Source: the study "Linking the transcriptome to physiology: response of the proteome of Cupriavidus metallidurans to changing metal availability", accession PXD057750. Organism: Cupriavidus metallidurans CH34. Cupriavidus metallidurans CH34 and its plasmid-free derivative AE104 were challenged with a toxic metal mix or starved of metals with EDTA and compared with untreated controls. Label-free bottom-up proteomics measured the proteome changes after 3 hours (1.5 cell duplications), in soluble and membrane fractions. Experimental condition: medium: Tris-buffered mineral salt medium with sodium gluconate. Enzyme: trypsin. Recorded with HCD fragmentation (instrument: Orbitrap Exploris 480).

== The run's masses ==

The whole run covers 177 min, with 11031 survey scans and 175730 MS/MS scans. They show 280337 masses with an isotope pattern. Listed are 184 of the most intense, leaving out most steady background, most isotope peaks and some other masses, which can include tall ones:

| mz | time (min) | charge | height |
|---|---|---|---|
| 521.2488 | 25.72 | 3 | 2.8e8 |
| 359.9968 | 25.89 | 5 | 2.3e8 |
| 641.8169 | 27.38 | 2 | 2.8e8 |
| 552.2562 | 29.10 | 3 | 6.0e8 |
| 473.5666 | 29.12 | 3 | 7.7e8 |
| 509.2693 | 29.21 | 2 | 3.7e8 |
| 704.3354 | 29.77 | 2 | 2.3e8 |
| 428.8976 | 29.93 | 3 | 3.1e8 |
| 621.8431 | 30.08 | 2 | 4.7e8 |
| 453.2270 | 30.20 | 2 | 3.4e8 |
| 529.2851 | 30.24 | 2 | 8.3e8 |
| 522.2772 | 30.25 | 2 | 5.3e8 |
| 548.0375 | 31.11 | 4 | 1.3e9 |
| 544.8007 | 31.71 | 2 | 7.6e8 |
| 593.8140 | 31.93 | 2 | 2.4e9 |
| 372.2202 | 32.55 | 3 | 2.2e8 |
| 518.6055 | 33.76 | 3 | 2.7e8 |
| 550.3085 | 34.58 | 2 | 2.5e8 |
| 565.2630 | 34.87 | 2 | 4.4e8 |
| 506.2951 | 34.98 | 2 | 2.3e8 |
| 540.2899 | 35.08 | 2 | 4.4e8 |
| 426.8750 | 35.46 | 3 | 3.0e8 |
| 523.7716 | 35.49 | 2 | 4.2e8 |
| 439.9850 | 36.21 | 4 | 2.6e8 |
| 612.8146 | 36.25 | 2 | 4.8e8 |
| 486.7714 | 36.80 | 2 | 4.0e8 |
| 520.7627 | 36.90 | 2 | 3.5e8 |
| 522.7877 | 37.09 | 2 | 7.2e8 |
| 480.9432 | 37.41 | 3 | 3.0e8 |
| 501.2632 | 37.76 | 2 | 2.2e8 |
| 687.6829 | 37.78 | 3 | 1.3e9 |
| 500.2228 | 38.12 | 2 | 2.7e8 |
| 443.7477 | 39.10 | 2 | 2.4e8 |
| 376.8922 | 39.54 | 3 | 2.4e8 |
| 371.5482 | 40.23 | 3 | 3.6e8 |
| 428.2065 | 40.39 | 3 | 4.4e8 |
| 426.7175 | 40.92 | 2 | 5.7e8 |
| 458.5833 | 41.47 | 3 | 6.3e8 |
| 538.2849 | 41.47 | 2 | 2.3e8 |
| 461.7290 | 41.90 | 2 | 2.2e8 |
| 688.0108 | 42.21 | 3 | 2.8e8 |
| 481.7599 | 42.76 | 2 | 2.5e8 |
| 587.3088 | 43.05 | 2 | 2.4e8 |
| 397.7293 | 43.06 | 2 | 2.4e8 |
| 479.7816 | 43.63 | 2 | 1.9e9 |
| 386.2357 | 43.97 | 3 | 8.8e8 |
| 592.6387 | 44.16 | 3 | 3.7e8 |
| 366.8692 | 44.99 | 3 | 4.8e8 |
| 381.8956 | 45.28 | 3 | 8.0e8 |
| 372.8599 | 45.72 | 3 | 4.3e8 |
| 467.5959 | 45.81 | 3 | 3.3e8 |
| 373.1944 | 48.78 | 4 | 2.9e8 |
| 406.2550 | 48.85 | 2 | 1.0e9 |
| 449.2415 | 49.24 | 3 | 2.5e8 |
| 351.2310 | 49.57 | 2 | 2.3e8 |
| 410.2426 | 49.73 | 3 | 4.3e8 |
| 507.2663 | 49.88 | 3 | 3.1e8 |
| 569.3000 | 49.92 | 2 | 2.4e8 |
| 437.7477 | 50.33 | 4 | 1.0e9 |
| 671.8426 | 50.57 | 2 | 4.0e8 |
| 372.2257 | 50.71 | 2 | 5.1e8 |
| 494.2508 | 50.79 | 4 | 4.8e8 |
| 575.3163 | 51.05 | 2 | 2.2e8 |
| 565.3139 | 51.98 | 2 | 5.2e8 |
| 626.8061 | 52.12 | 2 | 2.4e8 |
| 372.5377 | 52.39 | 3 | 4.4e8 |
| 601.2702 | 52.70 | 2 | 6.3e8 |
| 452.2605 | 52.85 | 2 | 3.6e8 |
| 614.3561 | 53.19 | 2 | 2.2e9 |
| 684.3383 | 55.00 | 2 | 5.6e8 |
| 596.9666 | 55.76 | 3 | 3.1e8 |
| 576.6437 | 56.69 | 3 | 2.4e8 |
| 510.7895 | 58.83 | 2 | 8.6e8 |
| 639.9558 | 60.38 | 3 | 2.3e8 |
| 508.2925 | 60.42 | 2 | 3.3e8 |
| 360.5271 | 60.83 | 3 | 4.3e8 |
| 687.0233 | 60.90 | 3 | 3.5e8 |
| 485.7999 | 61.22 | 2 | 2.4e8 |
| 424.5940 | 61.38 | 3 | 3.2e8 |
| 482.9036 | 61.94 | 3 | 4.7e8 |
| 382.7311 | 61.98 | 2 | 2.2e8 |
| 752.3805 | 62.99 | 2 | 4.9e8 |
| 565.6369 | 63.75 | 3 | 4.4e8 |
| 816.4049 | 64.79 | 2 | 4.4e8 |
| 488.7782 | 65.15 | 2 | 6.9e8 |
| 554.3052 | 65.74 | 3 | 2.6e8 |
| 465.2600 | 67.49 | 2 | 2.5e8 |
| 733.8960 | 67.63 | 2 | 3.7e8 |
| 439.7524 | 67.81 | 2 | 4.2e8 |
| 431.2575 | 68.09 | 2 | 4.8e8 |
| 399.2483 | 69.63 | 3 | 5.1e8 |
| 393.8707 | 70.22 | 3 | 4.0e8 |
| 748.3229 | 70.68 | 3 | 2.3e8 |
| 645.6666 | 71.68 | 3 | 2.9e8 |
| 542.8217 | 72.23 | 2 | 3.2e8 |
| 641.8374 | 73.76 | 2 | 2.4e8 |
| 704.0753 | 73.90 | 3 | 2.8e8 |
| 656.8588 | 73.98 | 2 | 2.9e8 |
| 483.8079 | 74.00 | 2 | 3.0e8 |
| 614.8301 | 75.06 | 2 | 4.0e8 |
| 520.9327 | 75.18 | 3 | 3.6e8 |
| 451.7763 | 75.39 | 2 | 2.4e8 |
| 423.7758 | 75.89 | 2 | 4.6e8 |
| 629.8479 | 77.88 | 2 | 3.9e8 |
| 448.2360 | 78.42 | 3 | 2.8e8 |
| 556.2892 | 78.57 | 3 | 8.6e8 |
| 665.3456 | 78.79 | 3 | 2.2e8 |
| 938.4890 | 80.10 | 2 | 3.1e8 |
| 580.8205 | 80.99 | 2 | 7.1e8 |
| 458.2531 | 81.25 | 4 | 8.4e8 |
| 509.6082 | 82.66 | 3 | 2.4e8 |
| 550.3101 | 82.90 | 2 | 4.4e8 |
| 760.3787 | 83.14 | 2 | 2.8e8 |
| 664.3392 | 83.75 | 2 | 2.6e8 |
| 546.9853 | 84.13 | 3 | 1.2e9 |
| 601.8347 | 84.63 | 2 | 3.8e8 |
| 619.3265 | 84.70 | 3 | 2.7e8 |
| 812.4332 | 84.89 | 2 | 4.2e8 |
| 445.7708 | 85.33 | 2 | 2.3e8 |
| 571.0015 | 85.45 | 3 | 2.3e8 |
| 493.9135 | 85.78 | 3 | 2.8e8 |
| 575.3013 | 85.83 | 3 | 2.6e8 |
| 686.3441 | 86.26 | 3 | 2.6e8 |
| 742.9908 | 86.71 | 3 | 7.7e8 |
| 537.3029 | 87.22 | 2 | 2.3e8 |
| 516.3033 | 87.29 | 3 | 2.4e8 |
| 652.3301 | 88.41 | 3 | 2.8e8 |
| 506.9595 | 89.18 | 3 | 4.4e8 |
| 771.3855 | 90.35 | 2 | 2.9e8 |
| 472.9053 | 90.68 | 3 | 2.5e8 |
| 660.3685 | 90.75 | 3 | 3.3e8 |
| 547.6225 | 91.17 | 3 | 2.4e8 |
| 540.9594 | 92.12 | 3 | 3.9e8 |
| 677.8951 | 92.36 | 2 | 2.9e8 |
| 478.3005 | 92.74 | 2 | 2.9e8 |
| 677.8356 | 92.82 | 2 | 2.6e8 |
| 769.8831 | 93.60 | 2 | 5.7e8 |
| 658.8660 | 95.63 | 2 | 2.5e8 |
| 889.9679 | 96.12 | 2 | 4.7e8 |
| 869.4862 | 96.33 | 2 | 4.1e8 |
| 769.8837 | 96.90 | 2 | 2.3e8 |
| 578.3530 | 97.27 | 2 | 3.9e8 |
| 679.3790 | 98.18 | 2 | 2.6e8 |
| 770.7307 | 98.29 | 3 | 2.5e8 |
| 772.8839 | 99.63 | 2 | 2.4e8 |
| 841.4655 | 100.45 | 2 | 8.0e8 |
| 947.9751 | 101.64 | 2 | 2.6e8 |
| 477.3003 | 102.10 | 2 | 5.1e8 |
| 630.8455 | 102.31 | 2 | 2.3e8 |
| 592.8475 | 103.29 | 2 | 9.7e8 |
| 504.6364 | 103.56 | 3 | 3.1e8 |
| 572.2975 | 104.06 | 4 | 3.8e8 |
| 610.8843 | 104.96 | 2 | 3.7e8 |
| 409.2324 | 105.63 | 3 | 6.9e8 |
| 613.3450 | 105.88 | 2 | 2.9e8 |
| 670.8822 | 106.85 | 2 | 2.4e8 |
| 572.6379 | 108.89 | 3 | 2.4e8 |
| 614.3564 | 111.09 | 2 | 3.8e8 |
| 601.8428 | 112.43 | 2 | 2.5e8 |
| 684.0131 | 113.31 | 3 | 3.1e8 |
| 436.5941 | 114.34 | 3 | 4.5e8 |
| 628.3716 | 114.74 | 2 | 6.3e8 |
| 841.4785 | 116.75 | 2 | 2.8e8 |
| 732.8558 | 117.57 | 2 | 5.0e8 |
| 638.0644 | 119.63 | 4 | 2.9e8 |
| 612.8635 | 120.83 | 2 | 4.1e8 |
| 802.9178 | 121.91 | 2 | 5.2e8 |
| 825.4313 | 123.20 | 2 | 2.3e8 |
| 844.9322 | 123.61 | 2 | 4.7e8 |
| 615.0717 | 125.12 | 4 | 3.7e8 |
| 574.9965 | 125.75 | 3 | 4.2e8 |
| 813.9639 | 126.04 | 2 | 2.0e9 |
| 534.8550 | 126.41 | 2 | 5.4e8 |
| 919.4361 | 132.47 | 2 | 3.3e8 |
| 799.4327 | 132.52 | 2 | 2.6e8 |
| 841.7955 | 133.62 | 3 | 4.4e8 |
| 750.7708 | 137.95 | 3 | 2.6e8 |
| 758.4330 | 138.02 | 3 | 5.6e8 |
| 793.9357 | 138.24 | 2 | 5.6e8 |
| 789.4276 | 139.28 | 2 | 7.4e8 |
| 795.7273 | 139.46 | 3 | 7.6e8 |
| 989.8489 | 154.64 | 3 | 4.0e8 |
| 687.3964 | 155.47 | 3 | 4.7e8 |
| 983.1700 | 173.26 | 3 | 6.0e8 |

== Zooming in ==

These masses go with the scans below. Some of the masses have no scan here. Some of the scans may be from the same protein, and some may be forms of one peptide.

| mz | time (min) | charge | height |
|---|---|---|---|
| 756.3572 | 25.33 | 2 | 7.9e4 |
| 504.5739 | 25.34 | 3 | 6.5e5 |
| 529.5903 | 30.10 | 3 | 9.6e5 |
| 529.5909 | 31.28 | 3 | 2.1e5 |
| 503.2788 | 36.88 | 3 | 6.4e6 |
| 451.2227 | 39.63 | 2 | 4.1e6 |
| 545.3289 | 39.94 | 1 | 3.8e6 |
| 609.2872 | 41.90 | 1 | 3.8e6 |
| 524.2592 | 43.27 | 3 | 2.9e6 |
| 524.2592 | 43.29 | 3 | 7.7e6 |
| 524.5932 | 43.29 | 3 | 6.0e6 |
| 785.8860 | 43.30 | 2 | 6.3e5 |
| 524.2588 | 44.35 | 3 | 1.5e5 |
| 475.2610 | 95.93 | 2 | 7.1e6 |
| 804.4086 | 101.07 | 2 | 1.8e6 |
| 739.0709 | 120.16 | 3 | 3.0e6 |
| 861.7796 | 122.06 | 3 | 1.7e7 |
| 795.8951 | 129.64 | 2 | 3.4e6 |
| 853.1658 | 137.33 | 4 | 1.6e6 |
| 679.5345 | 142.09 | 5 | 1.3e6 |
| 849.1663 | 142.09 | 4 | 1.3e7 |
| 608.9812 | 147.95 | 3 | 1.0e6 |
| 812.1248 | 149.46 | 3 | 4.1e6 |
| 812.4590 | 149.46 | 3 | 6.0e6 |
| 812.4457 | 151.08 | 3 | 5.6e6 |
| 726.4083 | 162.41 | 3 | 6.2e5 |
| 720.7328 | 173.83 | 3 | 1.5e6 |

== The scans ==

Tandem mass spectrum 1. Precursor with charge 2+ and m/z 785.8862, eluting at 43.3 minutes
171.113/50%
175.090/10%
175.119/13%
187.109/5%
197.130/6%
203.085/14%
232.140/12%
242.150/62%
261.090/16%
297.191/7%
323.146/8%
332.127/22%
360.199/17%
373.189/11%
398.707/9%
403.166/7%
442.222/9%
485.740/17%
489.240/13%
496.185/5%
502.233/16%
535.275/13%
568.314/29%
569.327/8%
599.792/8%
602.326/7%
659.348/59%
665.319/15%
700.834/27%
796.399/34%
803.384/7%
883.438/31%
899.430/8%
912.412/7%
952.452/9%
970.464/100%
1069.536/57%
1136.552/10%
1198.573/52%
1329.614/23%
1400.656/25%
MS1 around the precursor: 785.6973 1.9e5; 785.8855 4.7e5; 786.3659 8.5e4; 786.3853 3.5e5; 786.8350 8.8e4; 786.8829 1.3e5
Fragment matches: y1 at 175.119 | y2 at 232.140 | y3 at 360.199 | y4 at 489.240 | y5 at 602.326 | y6 at 659.348 | y7 at 796.399 | y7++ at 398.707 | y8 at 883.438 | y8++ at 442.222 | y9 at 970.464 | y9++ at 485.740 | y10 at 1069.536 | y10++ at 535.275 | y11 at 1198.573 | y11++ at 599.792 | y12 at 1329.614 | y12++ at 665.319 | y13 at 1400.656 | y13++ at 700.834 | b2 at 171.113 | b3 at 242.150 | b4 at 373.189 | b5 at 502.233 | b9 at 912.412 | y9-H2O at 952.452 | int. AM-CO at 175.090 | int. VS at 187.109 | int. AM at 203.085 | int. ME at 261.090 | int. AME at 332.127
ID: AVAMEVSSHGLEQGR - almost certain, 99%
Protein: UDP-N-acetylmuramoyl-L-alanyl-D-glutamate--2,6-diaminopimelate ligase (murE, Q1LIM1)

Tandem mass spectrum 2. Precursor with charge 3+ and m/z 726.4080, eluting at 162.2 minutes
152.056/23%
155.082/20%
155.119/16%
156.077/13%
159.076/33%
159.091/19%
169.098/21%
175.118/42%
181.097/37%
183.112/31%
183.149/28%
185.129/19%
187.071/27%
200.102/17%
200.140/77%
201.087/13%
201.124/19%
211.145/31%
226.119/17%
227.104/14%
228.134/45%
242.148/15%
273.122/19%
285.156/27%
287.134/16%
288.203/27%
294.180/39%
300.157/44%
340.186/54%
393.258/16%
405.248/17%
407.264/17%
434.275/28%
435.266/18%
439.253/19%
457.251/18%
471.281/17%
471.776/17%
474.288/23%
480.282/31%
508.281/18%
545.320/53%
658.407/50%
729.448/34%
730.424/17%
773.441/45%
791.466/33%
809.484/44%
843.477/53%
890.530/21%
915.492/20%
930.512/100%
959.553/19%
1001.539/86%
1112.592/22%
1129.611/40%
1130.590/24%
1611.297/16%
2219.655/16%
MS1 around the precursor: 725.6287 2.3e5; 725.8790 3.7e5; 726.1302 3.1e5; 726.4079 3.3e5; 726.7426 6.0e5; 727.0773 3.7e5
Fragment matches: y1 at 175.118 | y2 at 288.203 | y3 at 474.288 | y4 at 545.320 | y5 at 658.407 | y6 at 729.448 | y7 at 843.477 | y8 at 930.512 | y9 at 1001.539 | y10 at 1129.611 | b2 at 226.119 | b7 at 791.466 | b8 at 890.530 | y3-NH3 at 457.251 | y10-NH3 at 1112.592 | b4-H2O at 434.275 | b4-NH3 at 435.266 | b7-H2O at 773.441 | b9-H2O at 959.553 | int. SA at 159.076 | int. PL-CO at 183.149 | int. AL at 185.129 | int. AQ at 200.102 | int. PL at 211.145 | int. SAQ at 287.134 | int. PLE at 340.186 | int. PLEV at 439.253 | immonium W at 159.091
ID: QPLLPLEVSAQASNALAWLR - almost certain, 99%
Protein: UDP-N-acetylmuramoyl-L-alanyl-D-glutamate--2,6-diaminopimelate ligase (murE, Q1LIM1)

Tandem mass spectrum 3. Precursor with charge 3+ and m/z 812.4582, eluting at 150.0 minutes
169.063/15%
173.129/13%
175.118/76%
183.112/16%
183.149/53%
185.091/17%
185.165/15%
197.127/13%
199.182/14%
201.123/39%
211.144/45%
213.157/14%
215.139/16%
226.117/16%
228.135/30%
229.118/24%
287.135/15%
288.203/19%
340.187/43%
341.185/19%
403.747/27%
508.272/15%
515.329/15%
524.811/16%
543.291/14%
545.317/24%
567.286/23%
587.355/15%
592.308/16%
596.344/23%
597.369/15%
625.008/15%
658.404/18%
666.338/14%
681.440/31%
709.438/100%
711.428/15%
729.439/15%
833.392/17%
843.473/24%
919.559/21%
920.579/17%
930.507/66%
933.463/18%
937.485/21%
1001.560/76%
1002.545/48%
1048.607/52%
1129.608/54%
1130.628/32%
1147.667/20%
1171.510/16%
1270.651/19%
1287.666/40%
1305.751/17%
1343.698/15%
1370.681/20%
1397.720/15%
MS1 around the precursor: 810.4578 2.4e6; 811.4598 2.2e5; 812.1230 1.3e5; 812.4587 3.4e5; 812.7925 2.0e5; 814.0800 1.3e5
Fragment matches: y1 at 175.118 | y2 at 288.203 | y4 at 545.317 | y5 at 658.404 | y6 at 729.439 | y7 at 843.473 | y8 at 930.507 | y9 at 1001.560 | y10 at 1129.608 | y12 at 1287.666 | b5 at 596.344 | b6 at 709.438 | b7++ at 403.747 | b8 at 919.559 | b9 at 1048.607 | b9++ at 524.811 | b10 at 1147.667 | b12 at 1305.751 | b21++ at 1130.628 | y11-NH3++ at 592.308 | y12-NH3 at 1270.651 | a6 at 681.440 | int. PL-CO at 183.149 | int. EV-CO at 201.123 | int. PL at 211.144 | int. QP at 226.117 | int. EV at 229.118 | int. SAQ at 287.135 | int. PLE at 340.187
ID: TRQPLLPLEVSAQASNALAWLR isolated at M+1 - almost certain, 99%
Protein: UDP-N-acetylmuramoyl-L-alanyl-D-glutamate--2,6-diaminopimelate ligase (murE, Q1LIM1)

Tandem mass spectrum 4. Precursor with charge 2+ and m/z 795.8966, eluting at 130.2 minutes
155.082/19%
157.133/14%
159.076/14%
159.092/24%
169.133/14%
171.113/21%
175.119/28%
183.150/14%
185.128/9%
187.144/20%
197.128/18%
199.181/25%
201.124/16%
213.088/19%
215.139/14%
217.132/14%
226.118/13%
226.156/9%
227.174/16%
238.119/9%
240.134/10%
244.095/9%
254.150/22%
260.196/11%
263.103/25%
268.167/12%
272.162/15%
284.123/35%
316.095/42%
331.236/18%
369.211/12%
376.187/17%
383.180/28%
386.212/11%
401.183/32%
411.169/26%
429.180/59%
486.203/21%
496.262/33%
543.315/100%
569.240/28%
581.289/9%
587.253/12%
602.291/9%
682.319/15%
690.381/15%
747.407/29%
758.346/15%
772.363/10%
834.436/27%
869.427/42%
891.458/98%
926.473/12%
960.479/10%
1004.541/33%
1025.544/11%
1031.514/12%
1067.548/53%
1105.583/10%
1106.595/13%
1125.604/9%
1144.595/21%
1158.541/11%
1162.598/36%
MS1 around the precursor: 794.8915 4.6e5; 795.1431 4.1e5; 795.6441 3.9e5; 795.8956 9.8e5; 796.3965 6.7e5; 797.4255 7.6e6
Fragment matches: y2 at 260.196 | y3 at 331.236 | y5 at 543.315 | y6 at 690.381 | y7 at 747.407 | y8 at 834.436 | y9 at 891.458 | y10 at 1004.541 | y11 at 1105.583 | y12 at 1162.598 | b3 at 316.095 | b4 at 429.180 | b5 at 486.203 | b6 at 587.253 | y12-H2O at 1144.595 | b4-H2O at 411.169 | b6-H2O at 569.240 | b7-H2O at 682.319 | a4 at 401.183 | int. AL-CO at 157.133 | int. GT at 159.076 | int. IG at 171.113 | int. AL at 185.128 | int. TI-CO at 187.144 | int. TI-H2O at 197.128 | int. PD at 213.088 | int. TI at 215.139 | int. TIG-H2O at 254.150 | int. TIG at 272.162 | int. PDA at 284.123 | y11 isotope at 1106.595
ID: C[Pyro-carbamidomethyl]ATIGTLGSGFPDALK - more likely than not, 70%
Protein: UDP-N-acetylmuramoyl-L-alanyl-D-glutamate--2,6-diaminopimelate ligase (murE, Q1LIM1), if the peptide is right

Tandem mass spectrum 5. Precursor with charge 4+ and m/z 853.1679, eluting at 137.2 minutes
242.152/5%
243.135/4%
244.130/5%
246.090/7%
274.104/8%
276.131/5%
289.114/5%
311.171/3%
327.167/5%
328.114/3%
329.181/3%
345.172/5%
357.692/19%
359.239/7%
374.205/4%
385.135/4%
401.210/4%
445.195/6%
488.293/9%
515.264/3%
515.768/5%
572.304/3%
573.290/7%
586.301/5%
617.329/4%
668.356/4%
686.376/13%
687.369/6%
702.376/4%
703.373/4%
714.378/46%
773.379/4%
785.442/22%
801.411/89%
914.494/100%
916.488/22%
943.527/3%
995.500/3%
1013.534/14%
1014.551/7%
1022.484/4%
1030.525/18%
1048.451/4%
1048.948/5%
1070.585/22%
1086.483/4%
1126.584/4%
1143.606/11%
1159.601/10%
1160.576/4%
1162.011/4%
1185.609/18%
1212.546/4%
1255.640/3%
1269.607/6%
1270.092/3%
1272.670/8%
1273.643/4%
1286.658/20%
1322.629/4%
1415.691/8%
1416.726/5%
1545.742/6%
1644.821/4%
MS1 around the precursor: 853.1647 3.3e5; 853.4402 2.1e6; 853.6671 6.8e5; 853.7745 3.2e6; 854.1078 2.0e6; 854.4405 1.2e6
Fragment matches: y10 at 1086.483 | y18++ at 1048.451 | y20++ at 1162.011 | y21++ at 1212.546 | b4 at 329.181 | b8 at 703.373 | y4-NH3 at 401.210 | b4-H2O at 311.171 | b6-H2O at 515.264 | b7-H2O at 586.301 | y18++ isotope at 1048.948
ID: VAGTGFAVAVLTNLTQDHLDYHGTM[Oxidation]AEYEAAK - about even, 60%
Protein: UDP-N-acetylmuramoyl-L-alanyl-D-glutamate--2,6-diaminopimelate ligase (murE, Q1LIM1), if the peptide is right
Probable co-eluting peptide: TDLDKLVMNIETDGVISPEEAIR (3+), giving y3 at 359.239 | b4 at 445.195 | b5 at 573.290 | y6 at 714.378 | b7 at 785.442 | y7 at 801.411 | y8 at 914.494 | b9 at 1030.525 | y10 at 1070.585 | b10 at 1143.606 | y11 at 1185.609 | y12 at 1286.658 | y13 at 1415.691 | b14 at 1545.742 | b15 at 1644.821

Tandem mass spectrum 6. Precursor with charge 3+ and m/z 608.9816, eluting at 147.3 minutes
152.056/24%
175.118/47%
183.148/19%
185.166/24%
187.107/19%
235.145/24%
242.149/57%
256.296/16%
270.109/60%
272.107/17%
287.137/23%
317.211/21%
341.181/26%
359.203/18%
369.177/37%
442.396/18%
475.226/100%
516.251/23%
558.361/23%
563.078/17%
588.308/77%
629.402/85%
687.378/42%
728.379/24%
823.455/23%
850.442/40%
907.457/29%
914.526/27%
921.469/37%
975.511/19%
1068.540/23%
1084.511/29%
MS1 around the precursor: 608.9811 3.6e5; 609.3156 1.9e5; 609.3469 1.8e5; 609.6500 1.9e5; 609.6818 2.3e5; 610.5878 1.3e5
Fragment matches: y1 at 175.118 | y4 at 475.226 | y5 at 588.308 | y6 at 687.378 | y7 at 850.442 | y8 at 921.469 | y9 at 1068.540 | b2 at 242.149 | y2-NH3 at 287.137 | int. PGD at 270.109 | int. PGDV at 369.177
ID: LQPGDVFFAYVLGNER - almost certain, 99%
Protein: UDP-N-acetylmuramoyl-L-alanyl-D-glutamate--2,6-diaminopimelate ligase (murE, Q1LIM1)

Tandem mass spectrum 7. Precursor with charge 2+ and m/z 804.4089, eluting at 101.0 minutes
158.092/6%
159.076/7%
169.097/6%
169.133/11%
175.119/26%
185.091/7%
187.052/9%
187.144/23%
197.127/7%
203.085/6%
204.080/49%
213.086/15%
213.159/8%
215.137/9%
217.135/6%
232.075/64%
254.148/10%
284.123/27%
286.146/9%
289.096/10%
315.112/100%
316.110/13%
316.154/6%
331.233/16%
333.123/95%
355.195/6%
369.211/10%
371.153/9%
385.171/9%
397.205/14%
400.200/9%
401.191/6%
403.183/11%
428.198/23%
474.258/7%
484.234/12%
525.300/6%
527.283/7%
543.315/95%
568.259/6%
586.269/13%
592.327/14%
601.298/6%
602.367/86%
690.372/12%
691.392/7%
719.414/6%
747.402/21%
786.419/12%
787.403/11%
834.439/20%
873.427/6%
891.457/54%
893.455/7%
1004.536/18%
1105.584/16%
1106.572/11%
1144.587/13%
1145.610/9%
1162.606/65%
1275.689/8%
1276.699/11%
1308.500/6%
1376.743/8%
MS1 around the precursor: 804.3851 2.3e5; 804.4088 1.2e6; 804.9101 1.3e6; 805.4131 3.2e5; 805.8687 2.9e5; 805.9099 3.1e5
Fragment matches: y3 at 331.233 | y5 at 543.315 | y6 at 690.372 | y7 at 747.402 | y8 at 834.439 | y9 at 891.457 | y10 at 1004.536 | y11 at 1105.584 | y12 at 1162.606 | y13 at 1275.689 | y14 at 1376.743 | b2 at 232.075 | b3 at 333.123 | y5-H2O at 525.300 | y12-H2O at 1144.587 | b3-H2O at 315.112 | b4-H2O at 428.198 | b6-H2O at 586.269 | a2 at 204.080 | int. GT at 159.076 | int. PD-CO at 185.091 | int. TI-CO at 187.144 | int. TI-H2O at 197.127 | int. PD at 213.086 | int. TI at 215.137 | int. PDA at 284.123 | int. PDAL at 397.205 | y13 isotope at 1276.699
ID: C[Carbamidomethyl]ATIGTLGSGFPDALK - almost certain, 99%
Protein: UDP-N-acetylmuramoyl-L-alanyl-D-glutamate--2,6-diaminopimelate ligase (murE, Q1LIM1)

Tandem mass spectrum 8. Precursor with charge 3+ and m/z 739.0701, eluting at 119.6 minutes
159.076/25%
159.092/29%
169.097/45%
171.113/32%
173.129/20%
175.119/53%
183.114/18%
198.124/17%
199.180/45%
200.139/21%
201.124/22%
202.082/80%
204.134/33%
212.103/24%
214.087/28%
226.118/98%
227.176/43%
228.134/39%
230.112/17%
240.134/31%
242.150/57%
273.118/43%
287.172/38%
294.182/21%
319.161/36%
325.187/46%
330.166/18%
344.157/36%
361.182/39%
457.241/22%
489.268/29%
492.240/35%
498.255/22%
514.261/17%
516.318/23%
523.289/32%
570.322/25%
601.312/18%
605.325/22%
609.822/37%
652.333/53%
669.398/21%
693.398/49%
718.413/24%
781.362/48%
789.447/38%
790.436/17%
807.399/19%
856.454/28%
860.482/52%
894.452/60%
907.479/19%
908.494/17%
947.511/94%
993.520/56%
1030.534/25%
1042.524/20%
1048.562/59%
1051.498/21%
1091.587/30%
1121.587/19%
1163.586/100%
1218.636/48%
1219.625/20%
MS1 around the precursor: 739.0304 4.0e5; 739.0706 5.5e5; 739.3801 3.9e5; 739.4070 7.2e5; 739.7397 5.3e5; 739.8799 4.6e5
Fragment matches: y2 at 204.134 | y3 at 319.161 | y5 at 489.268 | y6 at 652.333 | y7 at 781.362 | y8 at 894.452 | y9 at 993.520 | y10 at 1121.587 | y11 at 1218.636 | y11++ at 609.822 | b2 at 227.176 | b6 at 570.322 | b7 at 669.398 | y11-NH3++ at 601.312 | y18-NH3++ at 907.479 | a2 at 199.180 | int. AVA at 242.150 | int. ASN at 273.118 | int. PQV at 325.187 | int. ASNA at 344.157
ID: LLASNAVAVSAPQVIEYGIDGK - almost certain, 99%
Protein: UDP-N-acetylmuramoyl-L-alanyl-D-glutamate--2,6-diaminopimelate ligase (murE, Q1LIM1)

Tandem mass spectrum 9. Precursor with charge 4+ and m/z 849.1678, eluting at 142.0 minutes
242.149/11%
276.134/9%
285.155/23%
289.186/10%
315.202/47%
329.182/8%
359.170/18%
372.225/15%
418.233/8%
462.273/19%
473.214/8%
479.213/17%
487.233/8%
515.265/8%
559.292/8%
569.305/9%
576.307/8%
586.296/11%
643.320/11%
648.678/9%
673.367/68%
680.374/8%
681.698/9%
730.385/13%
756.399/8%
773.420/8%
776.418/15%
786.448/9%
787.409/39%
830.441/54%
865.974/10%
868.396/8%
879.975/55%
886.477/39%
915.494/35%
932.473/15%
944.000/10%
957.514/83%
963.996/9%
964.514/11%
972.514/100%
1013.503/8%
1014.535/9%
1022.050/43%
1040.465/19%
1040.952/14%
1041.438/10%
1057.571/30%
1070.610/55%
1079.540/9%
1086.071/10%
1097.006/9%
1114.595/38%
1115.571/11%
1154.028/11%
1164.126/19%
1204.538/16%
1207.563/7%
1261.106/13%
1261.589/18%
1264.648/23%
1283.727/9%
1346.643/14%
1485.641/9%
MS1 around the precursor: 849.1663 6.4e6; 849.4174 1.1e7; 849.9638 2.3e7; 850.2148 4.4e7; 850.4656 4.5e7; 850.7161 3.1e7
Fragment matches: y3 at 289.186 | y4 at 418.233 | y11 at 1207.563 | y13 at 1485.641 | y15++ at 868.396 | y18++ at 1040.465 | y19++ at 1097.006 | y20++ at 1154.028 | y21++ at 1204.538 | y22++ at 1261.106 | b4 at 329.182 | b6-H2O at 515.265 | b7-H2O at 586.296 | b9-H2O at 756.399
ID: VAGTGFAVAVLTNLTQDHLDYHGTMAEYEAAK - highly likely, 90%
Protein: UDP-N-acetylmuramoyl-L-alanyl-D-glutamate--2,6-diaminopimelate ligase (murE, Q1LIM1)

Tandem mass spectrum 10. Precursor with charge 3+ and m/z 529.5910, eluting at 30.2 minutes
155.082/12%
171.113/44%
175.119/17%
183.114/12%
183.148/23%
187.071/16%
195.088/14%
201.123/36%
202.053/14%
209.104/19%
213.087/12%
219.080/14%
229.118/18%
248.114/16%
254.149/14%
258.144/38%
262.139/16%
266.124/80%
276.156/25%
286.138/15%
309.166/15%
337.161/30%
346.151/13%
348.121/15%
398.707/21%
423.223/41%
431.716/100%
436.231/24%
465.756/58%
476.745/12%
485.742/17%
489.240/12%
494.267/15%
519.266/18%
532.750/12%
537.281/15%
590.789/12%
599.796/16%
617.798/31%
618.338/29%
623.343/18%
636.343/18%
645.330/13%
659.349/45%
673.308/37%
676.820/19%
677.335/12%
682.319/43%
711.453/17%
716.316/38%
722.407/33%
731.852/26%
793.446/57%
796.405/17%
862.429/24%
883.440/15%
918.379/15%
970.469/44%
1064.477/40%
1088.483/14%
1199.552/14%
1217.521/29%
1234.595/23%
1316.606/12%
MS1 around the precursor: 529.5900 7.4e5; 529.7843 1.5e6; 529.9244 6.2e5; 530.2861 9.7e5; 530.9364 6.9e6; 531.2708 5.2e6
Relative to scan 1, this peptide measures about 15.99 Da heavier. Shared peaks include that scan's y4, y6, y7, y7++, y8, y9, y9++ and y11++. Shifted by that mass, divided by the ion's charge: scan 1's y12++ to 673.308.
Fragment matches: y1 at 175.119 | y4 at 489.240 | y6 at 659.349 | y7 at 796.405 | y7++ at 398.707 | y8 at 883.440 | y9 at 970.469 | y9++ at 485.742 | y11++ at 599.796 | y12++ at 673.308 | b2 at 171.113 | y11-H2O++ at 590.789
ID: AVAM[Oxidation]EVSSHGLEQGR - almost certain, 99%
Protein: UDP-N-acetylmuramoyl-L-alanyl-D-glutamate--2,6-diaminopimelate ligase (murE, Q1LIM1)

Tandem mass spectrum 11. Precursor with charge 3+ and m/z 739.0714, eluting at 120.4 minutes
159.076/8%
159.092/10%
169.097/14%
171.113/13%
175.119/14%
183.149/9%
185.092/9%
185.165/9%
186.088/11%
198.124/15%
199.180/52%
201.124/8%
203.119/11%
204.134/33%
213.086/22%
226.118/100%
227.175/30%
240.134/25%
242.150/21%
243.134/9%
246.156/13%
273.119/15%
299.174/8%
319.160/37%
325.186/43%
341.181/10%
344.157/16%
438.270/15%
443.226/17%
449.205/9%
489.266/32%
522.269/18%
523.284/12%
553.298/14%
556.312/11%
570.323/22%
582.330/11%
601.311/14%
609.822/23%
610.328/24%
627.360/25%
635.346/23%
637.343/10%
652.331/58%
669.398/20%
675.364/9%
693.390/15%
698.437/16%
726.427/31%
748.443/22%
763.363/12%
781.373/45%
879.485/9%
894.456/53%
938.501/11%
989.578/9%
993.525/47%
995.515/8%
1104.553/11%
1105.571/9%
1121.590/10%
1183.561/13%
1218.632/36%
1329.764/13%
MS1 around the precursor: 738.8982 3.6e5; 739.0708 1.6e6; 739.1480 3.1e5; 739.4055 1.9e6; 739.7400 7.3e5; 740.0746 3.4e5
The same precursor as scan 8. Recurring here: that scan's y5, y6, y7, y8, y9, y10, y11 and y11++.
Fragment matches: y2 at 204.134 | y3 at 319.160 | y5 at 489.266 | y6 at 652.331 | y7 at 781.373 | y8 at 894.456 | y9 at 993.525 | y10 at 1121.590 | y11 at 1218.632 | y11++ at 609.822 | b2 at 227.175 | b6 at 570.323 | b7 at 669.398 | y7-H2O at 763.363 | y10-NH3 at 1104.553 | y11-NH3++ at 601.311 | b6-NH3 at 553.298 | a2 at 199.180 | int. AS at 159.076 | int. AP at 169.097 | int. AV at 171.113 | int. NA at 186.088 | int. PQ-CO at 198.124 | int. PQ at 226.118 | int. AVA at 242.150 | int. IE at 243.134 | int. ASN at 273.119 | int. PQV at 325.186 | int. ASNA at 344.157 | int. PQVI at 438.270 | int. YGID at 449.205 | y11++ isotope at 610.328
ID: LLASNAVAVSAPQVIEYGIDGK - almost certain, 99%
Protein: UDP-N-acetylmuramoyl-L-alanyl-D-glutamate--2,6-diaminopimelate ligase (murE, Q1LIM1)

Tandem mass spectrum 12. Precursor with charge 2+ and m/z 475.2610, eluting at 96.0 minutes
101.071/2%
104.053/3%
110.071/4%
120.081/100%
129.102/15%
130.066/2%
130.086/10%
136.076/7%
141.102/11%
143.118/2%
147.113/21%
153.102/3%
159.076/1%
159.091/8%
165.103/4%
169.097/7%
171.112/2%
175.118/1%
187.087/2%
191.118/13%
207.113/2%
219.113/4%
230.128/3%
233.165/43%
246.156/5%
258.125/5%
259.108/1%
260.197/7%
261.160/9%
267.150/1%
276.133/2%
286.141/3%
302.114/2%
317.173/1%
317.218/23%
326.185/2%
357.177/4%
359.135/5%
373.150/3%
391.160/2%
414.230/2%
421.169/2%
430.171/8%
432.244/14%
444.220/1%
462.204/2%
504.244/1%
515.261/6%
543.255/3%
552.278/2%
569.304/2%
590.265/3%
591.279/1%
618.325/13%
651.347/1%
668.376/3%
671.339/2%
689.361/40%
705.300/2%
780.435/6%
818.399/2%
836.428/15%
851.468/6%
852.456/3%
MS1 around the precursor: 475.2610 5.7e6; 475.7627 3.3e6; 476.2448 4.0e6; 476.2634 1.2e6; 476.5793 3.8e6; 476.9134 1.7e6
Fragment matches: y1 at 147.113 | y2 at 260.197 | y3 at 317.218 | y4 at 432.244 | y5 at 618.325 | y6 at 689.361 | y7 at 836.428 | b2 at 261.160 | y1-H2O at 129.102 | y1-NH3 at 130.086 | y4-H2O at 414.230 | a2 at 233.165 | int. GL-CO at 143.118 | int. GL at 171.112 | int. FA-CO at 191.118 | int. FA at 219.113 | int. AW-CO at 230.128 | int. AW at 258.125 | int. DGL at 286.141 | int. WD at 302.114 | int. WDG at 359.135 | int. AWD at 373.150 | int. AWDG at 430.171 | immonium F at 120.081 | immonium W at 159.091
ID: LFAWDGLK - almost certain, 99%
Protein: UDP-N-acetylmuramoyl-L-alanyl-D-glutamate--2,6-diaminopimelate ligase (murE, Q1LIM1)

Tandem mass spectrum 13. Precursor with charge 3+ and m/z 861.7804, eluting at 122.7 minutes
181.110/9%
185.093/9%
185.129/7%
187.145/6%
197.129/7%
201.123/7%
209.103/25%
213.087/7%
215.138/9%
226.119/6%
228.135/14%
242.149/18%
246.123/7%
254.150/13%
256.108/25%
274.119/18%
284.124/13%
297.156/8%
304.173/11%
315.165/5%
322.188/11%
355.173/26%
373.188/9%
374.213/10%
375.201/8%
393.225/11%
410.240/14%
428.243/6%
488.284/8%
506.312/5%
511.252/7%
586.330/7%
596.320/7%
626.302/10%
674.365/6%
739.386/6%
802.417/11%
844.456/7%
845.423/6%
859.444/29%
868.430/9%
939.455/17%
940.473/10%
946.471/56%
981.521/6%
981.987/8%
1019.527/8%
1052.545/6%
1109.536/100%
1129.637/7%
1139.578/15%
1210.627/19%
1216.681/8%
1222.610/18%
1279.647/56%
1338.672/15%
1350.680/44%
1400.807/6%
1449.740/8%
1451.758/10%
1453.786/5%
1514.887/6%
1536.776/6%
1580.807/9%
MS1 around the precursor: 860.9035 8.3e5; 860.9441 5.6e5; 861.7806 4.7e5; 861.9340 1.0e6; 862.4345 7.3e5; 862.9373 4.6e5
Fragment matches: y4 at 374.213 | y6 at 626.302 | y7 at 739.386 | y8 at 868.430 | y9 at 939.455 | y10 at 1052.545 | y11 at 1139.578 | y12 at 1210.627 | y13 at 1338.672 | y14 at 1451.758 | y19++ at 981.521 | b2 at 215.138 | b2-H2O at 197.129 | b3-H2O at 254.150 | a2 at 187.145
ID: LTGFTTPDAVQLQASLAELHDAGAR isolated at M+1 - almost certain, 99%
Protein: UDP-N-acetylmuramoyl-L-alanyl-D-glutamate--2,6-diaminopimelate ligase (murE, Q1LIM1)

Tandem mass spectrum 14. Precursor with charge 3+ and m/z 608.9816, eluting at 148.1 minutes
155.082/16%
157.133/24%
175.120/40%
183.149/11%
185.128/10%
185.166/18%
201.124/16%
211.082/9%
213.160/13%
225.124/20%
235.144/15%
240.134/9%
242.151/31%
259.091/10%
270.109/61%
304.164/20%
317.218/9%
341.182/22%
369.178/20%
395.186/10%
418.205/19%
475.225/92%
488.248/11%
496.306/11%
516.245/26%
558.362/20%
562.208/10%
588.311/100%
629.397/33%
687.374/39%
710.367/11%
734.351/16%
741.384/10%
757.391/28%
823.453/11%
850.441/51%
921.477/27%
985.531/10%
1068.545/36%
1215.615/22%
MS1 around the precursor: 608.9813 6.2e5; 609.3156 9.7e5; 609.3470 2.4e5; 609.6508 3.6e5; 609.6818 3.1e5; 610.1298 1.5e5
The same precursor as scan 6. Recurring here: scan 6's b2, y1, y4, y5, y6, y7, y8 and y9.
Fragment matches: y1 at 175.120 | y2 at 304.164 | y3 at 418.205 | y4 at 475.225 | y5 at 588.311 | y6 at 687.374 | y7 at 850.441 | y8 at 921.477 | y9 at 1068.545 | y10 at 1215.615 | b2 at 242.151 | b7 at 757.391 | b2-NH3 at 225.124 | int. PG at 155.082 | int. VL-CO at 185.166 | int. VL at 213.160 | int. PGD at 270.109 | int. PGDV at 369.178 | int. PGDVF at 516.245
ID: LQPGDVFFAYVLGNER - almost certain, 99%
Protein: UDP-N-acetylmuramoyl-L-alanyl-D-glutamate--2,6-diaminopimelate ligase (murE, Q1LIM1)

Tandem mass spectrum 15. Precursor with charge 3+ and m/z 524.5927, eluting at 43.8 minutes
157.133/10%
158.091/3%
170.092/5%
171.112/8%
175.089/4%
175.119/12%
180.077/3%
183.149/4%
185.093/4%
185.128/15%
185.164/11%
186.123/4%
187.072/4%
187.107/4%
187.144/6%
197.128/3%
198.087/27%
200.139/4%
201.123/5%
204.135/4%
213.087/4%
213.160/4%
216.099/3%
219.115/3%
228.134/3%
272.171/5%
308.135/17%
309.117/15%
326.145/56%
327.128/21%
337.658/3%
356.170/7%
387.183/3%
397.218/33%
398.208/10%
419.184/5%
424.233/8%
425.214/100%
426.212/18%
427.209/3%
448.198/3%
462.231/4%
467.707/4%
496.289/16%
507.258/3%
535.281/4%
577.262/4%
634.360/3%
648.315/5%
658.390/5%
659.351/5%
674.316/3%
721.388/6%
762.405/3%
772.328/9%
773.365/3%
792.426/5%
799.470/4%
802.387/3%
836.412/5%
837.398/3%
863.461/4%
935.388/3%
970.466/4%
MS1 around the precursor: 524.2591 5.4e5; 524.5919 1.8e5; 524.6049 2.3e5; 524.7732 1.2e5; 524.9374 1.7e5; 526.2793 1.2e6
Fragment matches: y1 at 175.119 | y6 at 659.351 | y9 at 970.466 | y10++ at 535.281 | b2 at 171.112 | y1-NH3 at 158.091
ID: AVAMEVSSHGLEQGR isolated at M+1 - about even, 40%
Protein: UDP-N-acetylmuramoyl-L-alanyl-D-glutamate--2,6-diaminopimelate ligase (murE, Q1LIM1), if the peptide is right

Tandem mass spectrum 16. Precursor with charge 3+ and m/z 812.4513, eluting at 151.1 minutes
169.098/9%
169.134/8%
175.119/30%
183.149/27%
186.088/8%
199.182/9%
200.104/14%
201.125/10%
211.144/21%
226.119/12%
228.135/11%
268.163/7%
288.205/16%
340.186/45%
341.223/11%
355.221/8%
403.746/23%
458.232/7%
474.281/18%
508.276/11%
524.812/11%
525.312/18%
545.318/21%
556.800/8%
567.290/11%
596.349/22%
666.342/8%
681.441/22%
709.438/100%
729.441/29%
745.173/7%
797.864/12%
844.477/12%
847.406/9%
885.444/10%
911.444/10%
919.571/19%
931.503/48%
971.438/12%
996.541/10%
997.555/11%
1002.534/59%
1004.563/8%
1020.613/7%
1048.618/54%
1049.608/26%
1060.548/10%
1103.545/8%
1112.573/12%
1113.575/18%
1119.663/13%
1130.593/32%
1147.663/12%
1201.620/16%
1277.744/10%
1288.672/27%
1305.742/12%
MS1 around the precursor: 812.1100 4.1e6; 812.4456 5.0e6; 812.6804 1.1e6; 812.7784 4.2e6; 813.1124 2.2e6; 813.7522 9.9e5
Compared with scan 2, the neutral mass is about 258.13 Da heavier. Shared peaks include scan 2's y1, y2, y3, y4 and y6.
Fragment matches: y1 at 175.119 | y2 at 288.205 | y3 at 474.281 | y4 at 545.318 | y6 at 729.441 | y7 at 844.477 | y8 at 931.503 | y9 at 1002.534 | y10 at 1130.593 | y11 at 1201.620 | y12 at 1288.672 | b5 at 596.349 | b6 at 709.438 | b6++ at 355.221 | b7++ at 403.746 | b8 at 919.571 | b9 at 1048.618 | b9++ at 524.812 | b10 at 1147.663 | b12 at 1305.742 | y10-H2O at 1112.573 | y10-NH3 at 1113.575 | y10-H2O++ at 556.800 | a6 at 681.441 | a9 at 1020.613 | int. PL-CO at 183.149 | int. AQ at 200.104 | int. PL at 211.144 | int. QP at 226.119 | int. PLE at 340.186
ID: TRQPLLPLEVSAQASN[Deamidated]ALAWLR - almost certain, 99%
Protein: UDP-N-acetylmuramoyl-L-alanyl-D-glutamate--2,6-diaminopimelate ligase (murE, Q1LIM1)

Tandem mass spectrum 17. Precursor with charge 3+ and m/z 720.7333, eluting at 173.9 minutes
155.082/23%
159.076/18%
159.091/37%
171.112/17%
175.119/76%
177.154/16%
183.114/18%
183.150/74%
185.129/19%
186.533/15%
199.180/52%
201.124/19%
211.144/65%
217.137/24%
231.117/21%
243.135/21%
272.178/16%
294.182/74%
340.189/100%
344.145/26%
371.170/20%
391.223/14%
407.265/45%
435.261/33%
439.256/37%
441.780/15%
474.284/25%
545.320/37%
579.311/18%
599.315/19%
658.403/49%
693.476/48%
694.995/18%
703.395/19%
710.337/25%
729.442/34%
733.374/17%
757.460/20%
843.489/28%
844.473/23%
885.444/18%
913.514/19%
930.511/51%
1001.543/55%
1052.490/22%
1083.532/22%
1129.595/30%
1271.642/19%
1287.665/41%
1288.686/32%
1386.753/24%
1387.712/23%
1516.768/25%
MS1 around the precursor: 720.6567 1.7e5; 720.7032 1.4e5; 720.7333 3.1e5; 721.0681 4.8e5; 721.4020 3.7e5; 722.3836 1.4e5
Compared with scan 2, this peptide measures about 17.02 Da lighter. Shared peaks include scan 2's y3, y4, y5, y6, y7, y8, y9 and y10.
Fragment matches: y1 at 175.119 | y3 at 474.284 | y4 at 545.320 | y5 at 658.403 | y6 at 729.442 | y7 at 843.489 | y8 at 930.511 | y9 at 1001.543 | y10 at 1129.595 | y12 at 1287.665 | y13 at 1386.753 | b4 at 435.261 | a3 at 294.182 | a4 at 407.265 | int. PLE at 340.189 | int. PLEV at 439.256 | immonium W at 159.091
ID: [Gln->pyro-Glu]-QPLLPLEVSAQASNALAWLR - almost certain, 99%
Protein: UDP-N-acetylmuramoyl-L-alanyl-D-glutamate--2,6-diaminopimelate ligase (murE, Q1LIM1)

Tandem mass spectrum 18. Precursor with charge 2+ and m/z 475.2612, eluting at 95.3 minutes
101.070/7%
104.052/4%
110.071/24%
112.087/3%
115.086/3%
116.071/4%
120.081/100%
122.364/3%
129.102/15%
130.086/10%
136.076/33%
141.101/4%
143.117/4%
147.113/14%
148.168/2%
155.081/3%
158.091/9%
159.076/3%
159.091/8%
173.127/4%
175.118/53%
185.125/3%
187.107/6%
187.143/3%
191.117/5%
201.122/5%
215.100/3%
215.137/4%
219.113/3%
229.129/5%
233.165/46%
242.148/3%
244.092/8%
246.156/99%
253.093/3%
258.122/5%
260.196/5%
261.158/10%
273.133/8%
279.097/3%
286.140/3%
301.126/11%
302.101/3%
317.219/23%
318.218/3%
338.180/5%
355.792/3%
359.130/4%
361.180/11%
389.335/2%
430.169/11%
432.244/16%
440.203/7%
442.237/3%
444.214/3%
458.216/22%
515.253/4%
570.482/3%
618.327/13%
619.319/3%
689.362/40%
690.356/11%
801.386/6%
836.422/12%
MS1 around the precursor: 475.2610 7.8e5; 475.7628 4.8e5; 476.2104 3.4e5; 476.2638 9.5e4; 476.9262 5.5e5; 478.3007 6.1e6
The same precursor as scan 12. Recurring here: that scan's b2, y1, y2, y3, y4, y5, y6 and y7.
Fragment matches: y1 at 147.113 | y2 at 260.196 | y3 at 317.219 | y4 at 432.244 | y5 at 618.327 | y6 at 689.362 | y7 at 836.422 | b2 at 261.158 | y1-H2O at 129.102 | y1-NH3 at 130.086 | a2 at 233.165 | int. DGL at 286.140 | int. AWDG at 430.169 | immonium F at 120.081 | immonium W at 159.091
ID: LFAWDGLK - almost certain, 99%
Protein: UDP-N-acetylmuramoyl-L-alanyl-D-glutamate--2,6-diaminopimelate ligase (murE, Q1LIM1)

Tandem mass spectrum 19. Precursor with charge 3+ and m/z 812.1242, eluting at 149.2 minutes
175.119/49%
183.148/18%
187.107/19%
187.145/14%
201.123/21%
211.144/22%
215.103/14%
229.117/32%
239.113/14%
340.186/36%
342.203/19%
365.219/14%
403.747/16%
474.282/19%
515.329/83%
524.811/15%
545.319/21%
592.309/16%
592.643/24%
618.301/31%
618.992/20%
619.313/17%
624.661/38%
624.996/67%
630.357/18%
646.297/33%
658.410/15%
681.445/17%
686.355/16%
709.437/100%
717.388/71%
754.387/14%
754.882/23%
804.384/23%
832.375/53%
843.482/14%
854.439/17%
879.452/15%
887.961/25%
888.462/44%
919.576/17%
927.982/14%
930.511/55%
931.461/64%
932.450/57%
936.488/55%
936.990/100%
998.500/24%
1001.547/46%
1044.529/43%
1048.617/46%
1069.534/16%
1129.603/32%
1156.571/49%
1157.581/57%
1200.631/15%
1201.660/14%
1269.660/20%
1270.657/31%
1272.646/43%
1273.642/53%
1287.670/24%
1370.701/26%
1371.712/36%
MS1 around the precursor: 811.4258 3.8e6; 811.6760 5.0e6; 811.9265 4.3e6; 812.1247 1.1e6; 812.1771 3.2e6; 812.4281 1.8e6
Compared with scan 16, the neutral mass is about 0.98 Da lighter. The peaks in common include scan 16's b6, b7++, b8, b9, b9++, y1, y3 and y4. Shifted by that mass: that scan's y7 to 843.482, y8 to 930.511, y9 to 1001.547, y10 to 1129.603, y11 to 1200.631.
Fragment matches: y1 at 175.119 | y3 at 474.282 | y4 at 545.319 | y5 at 658.410 | y6++ at 365.219 | y7 at 843.482 | y8 at 930.511 | y9 at 1001.547 | y10 at 1129.603 | y11 at 1200.631 | y12 at 1287.670 | b6 at 709.437 | b7++ at 403.747 | b8 at 919.576 | b9 at 1048.617 | b9++ at 524.811 | y11-NH3++ at 592.309 | y12-H2O at 1269.660 | y12-NH3 at 1270.657 | int. PLE at 340.186 | int. LEV at 342.203
ID: TRQPLLPLEVSAQASNALAWLR - almost certain, 99%
Protein: UDP-N-acetylmuramoyl-L-alanyl-D-glutamate--2,6-diaminopimelate ligase (murE, Q1LIM1)

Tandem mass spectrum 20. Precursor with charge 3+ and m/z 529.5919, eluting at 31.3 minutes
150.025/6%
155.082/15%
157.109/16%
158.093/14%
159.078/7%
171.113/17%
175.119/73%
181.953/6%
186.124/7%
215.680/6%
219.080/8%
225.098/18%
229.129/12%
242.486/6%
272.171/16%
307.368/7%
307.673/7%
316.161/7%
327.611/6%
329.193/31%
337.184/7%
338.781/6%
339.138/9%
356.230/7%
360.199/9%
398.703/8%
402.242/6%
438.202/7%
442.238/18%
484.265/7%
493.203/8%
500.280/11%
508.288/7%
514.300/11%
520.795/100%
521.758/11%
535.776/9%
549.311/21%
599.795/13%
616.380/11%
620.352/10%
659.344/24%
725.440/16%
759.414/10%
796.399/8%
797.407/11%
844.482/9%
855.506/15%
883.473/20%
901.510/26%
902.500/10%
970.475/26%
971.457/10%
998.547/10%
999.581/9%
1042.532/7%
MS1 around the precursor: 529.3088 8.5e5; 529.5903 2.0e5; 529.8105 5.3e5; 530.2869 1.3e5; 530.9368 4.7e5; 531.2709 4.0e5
Same precursor as scan 10. Recurring here: that scan's b2, y1, y6, y7, y7++, y9 and y11++.
Fragment matches: y1 at 175.119 | y3 at 360.199 | y6 at 659.344 | y7 at 796.399 | y7++ at 398.703 | y9 at 970.475 | y11++ at 599.795 | b2 at 171.113 | y1-H2O at 157.109 | y1-NH3 at 158.093
ID: AVAM[Oxidation]EVSSHGLEQGR - almost certain, 99%
Protein: UDP-N-acetylmuramoyl-L-alanyl-D-glutamate--2,6-diaminopimelate ligase (murE, Q1LIM1)

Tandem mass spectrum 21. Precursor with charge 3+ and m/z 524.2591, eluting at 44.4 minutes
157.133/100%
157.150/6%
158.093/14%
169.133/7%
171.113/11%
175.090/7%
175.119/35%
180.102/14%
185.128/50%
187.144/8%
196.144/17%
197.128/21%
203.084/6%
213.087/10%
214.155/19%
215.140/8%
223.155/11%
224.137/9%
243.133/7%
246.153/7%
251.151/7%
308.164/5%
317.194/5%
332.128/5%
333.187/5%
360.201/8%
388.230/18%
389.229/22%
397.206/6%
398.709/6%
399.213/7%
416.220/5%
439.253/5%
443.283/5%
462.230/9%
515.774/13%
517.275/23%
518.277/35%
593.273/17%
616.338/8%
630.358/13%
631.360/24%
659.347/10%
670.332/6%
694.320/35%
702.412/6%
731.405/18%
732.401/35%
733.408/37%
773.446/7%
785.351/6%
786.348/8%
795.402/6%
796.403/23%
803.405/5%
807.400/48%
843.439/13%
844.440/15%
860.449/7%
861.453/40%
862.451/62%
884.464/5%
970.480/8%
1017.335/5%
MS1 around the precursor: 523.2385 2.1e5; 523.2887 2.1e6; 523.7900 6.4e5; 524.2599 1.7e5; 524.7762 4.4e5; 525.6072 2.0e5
Same neutral mass as scan 1, at another charge. Shared peaks include scan 1's b2, y1, y3, y6, y7, y7++ and y9.
Fragment matches: y1 at 175.119 | y3 at 360.201 | y6 at 659.347 | y7 at 796.403 | y7++ at 398.709 | y9 at 970.480 | b2 at 171.113 | b13++ at 670.332 | y1-NH3 at 158.093 | b3-H2O at 224.137 | a3 at 214.155
ID: AVAMEVSSHGLEQGR - highly likely, 90%
Protein: UDP-N-acetylmuramoyl-L-alanyl-D-glutamate--2,6-diaminopimelate ligase (murE, Q1LIM1)
Probable co-eluting peptide: ALETIEAAAR (2+), giving b2 at 185.128 | y3 at 317.194 | y4 at 388.230 | y5 at 517.275 | y6 at 630.358 | y7 at 731.405 | y8 at 860.449

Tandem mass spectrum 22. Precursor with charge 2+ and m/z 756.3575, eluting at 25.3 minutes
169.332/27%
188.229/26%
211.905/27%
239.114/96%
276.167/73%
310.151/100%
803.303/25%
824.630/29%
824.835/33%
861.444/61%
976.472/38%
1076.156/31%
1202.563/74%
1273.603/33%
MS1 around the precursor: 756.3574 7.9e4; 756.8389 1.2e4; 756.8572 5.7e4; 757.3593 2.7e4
Fragment matches: y2 at 276.167 | y8 at 861.444 | y9 at 976.472 | y11 at 1202.563 | y12 at 1273.603 | b2 at 239.114 | b3 at 310.151
ID: THAPEN[Deamidated]AQLTGDTR - highly likely, 90%
Protein: UDP-N-acetylmuramoyl-L-alanyl-D-glutamate--2,6-diaminopimelate ligase (murE, Q1LIM1)

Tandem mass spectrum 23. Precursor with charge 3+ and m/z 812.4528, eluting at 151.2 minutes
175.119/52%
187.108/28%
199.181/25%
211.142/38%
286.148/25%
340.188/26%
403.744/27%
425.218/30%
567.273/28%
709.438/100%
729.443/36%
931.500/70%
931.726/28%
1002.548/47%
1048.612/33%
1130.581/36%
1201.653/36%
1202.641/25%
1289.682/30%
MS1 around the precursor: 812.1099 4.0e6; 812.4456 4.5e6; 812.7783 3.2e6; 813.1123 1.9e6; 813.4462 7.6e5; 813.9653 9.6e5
Same precursor as scan 16 and at about the same time. The peaks in common include that scan's b6, b7++, b9, y1, y6, y8, y9 and y10.
Fragment matches: y1 at 175.119 | y6 at 729.443 | y8 at 931.500 | y9 at 1002.548 | y10 at 1130.581 | y11 at 1201.653 | b6 at 709.438 | b7++ at 403.744 | b9 at 1048.612 | int. VS at 187.108 | int. PLE at 340.188
ID: TRQPLLPLEVSAQASN[Deamidated]ALAWLR - highly likely, 90%
Protein: UDP-N-acetylmuramoyl-L-alanyl-D-glutamate--2,6-diaminopimelate ligase (murE, Q1LIM1)

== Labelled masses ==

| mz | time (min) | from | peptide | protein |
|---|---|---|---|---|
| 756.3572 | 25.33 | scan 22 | THAPEN[Deamidated]AQLTGDTR | murE |
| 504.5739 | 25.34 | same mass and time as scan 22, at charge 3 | THAPEN[Deamidated]AQLTGDTR | murE |
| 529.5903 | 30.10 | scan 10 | AVAM[Oxidation]EVSSHGLEQGR | murE |
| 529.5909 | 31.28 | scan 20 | AVAM[Oxidation]EVSSHGLEQGR | murE |
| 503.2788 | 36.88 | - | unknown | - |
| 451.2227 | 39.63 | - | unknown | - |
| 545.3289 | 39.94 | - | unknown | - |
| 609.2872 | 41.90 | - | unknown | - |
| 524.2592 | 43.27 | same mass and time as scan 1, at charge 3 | AVAMEVSSHGLEQGR | murE |
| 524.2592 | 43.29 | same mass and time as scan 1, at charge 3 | AVAMEVSSHGLEQGR | murE |
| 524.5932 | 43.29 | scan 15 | AVAMEVSSHGLEQGR isolated at M+1 (only a guess) | murE, if the peptide is right |
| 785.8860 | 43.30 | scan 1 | AVAMEVSSHGLEQGR | murE |
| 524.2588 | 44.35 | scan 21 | AVAMEVSSHGLEQGR | murE |
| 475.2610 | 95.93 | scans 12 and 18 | LFAWDGLK | murE |
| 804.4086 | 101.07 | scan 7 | C[Carbamidomethyl]ATIGTLGSGFPDALK | murE |
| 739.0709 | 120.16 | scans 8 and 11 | LLASNAVAVSAPQVIEYGIDGK | murE |
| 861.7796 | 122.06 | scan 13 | LTGFTTPDAVQLQASLAELHDAGAR isolated at M+1 | murE |
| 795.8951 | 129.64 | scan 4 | C[Pyro-carbamidomethyl]ATIGTLGSGFPDALK (uncertain) | murE, if the peptide is right |
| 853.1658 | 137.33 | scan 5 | VAGTGFAVAVLTNLTQDHLDYHGTM[Oxidation]AEYEAAK (uncertain) | murE, if the peptide is right |
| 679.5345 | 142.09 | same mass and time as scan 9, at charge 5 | VAGTGFAVAVLTNLTQDHLDYHGTMAEYEAAK | murE |
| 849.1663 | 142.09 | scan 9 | VAGTGFAVAVLTNLTQDHLDYHGTMAEYEAAK | murE |
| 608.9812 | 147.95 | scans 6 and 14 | LQPGDVFFAYVLGNER | murE |
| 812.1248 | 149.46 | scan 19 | TRQPLLPLEVSAQASNALAWLR | murE |
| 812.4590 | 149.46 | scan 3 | TRQPLLPLEVSAQASNALAWLR isolated at M+1 | murE |
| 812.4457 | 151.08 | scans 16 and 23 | TRQPLLPLEVSAQASN[Deamidated]ALAWLR | murE |
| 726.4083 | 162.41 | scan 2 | QPLLPLEVSAQASNALAWLR | murE |
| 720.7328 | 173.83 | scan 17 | [Gln->pyro-Glu]-QPLLPLEVSAQASNALAWLR | murE |

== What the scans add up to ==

- Scans 1, 2, 3, 6, 7, 8, 9, 10, 11, 12, 13, 14, 16, 17, 18, 19, 20, 21, 22 and 23: 10 peptides of UDP-N-acetylmuramoyl-L-alanyl-D-glutamate--2,6-diaminopimelate ligase (murE, Q1LIM1). These scans cover residues 2-37, 39-54, 145-232, 235-242 and 256-277 of its 515 residues. Scans 4, 5 and 15 may belong here too.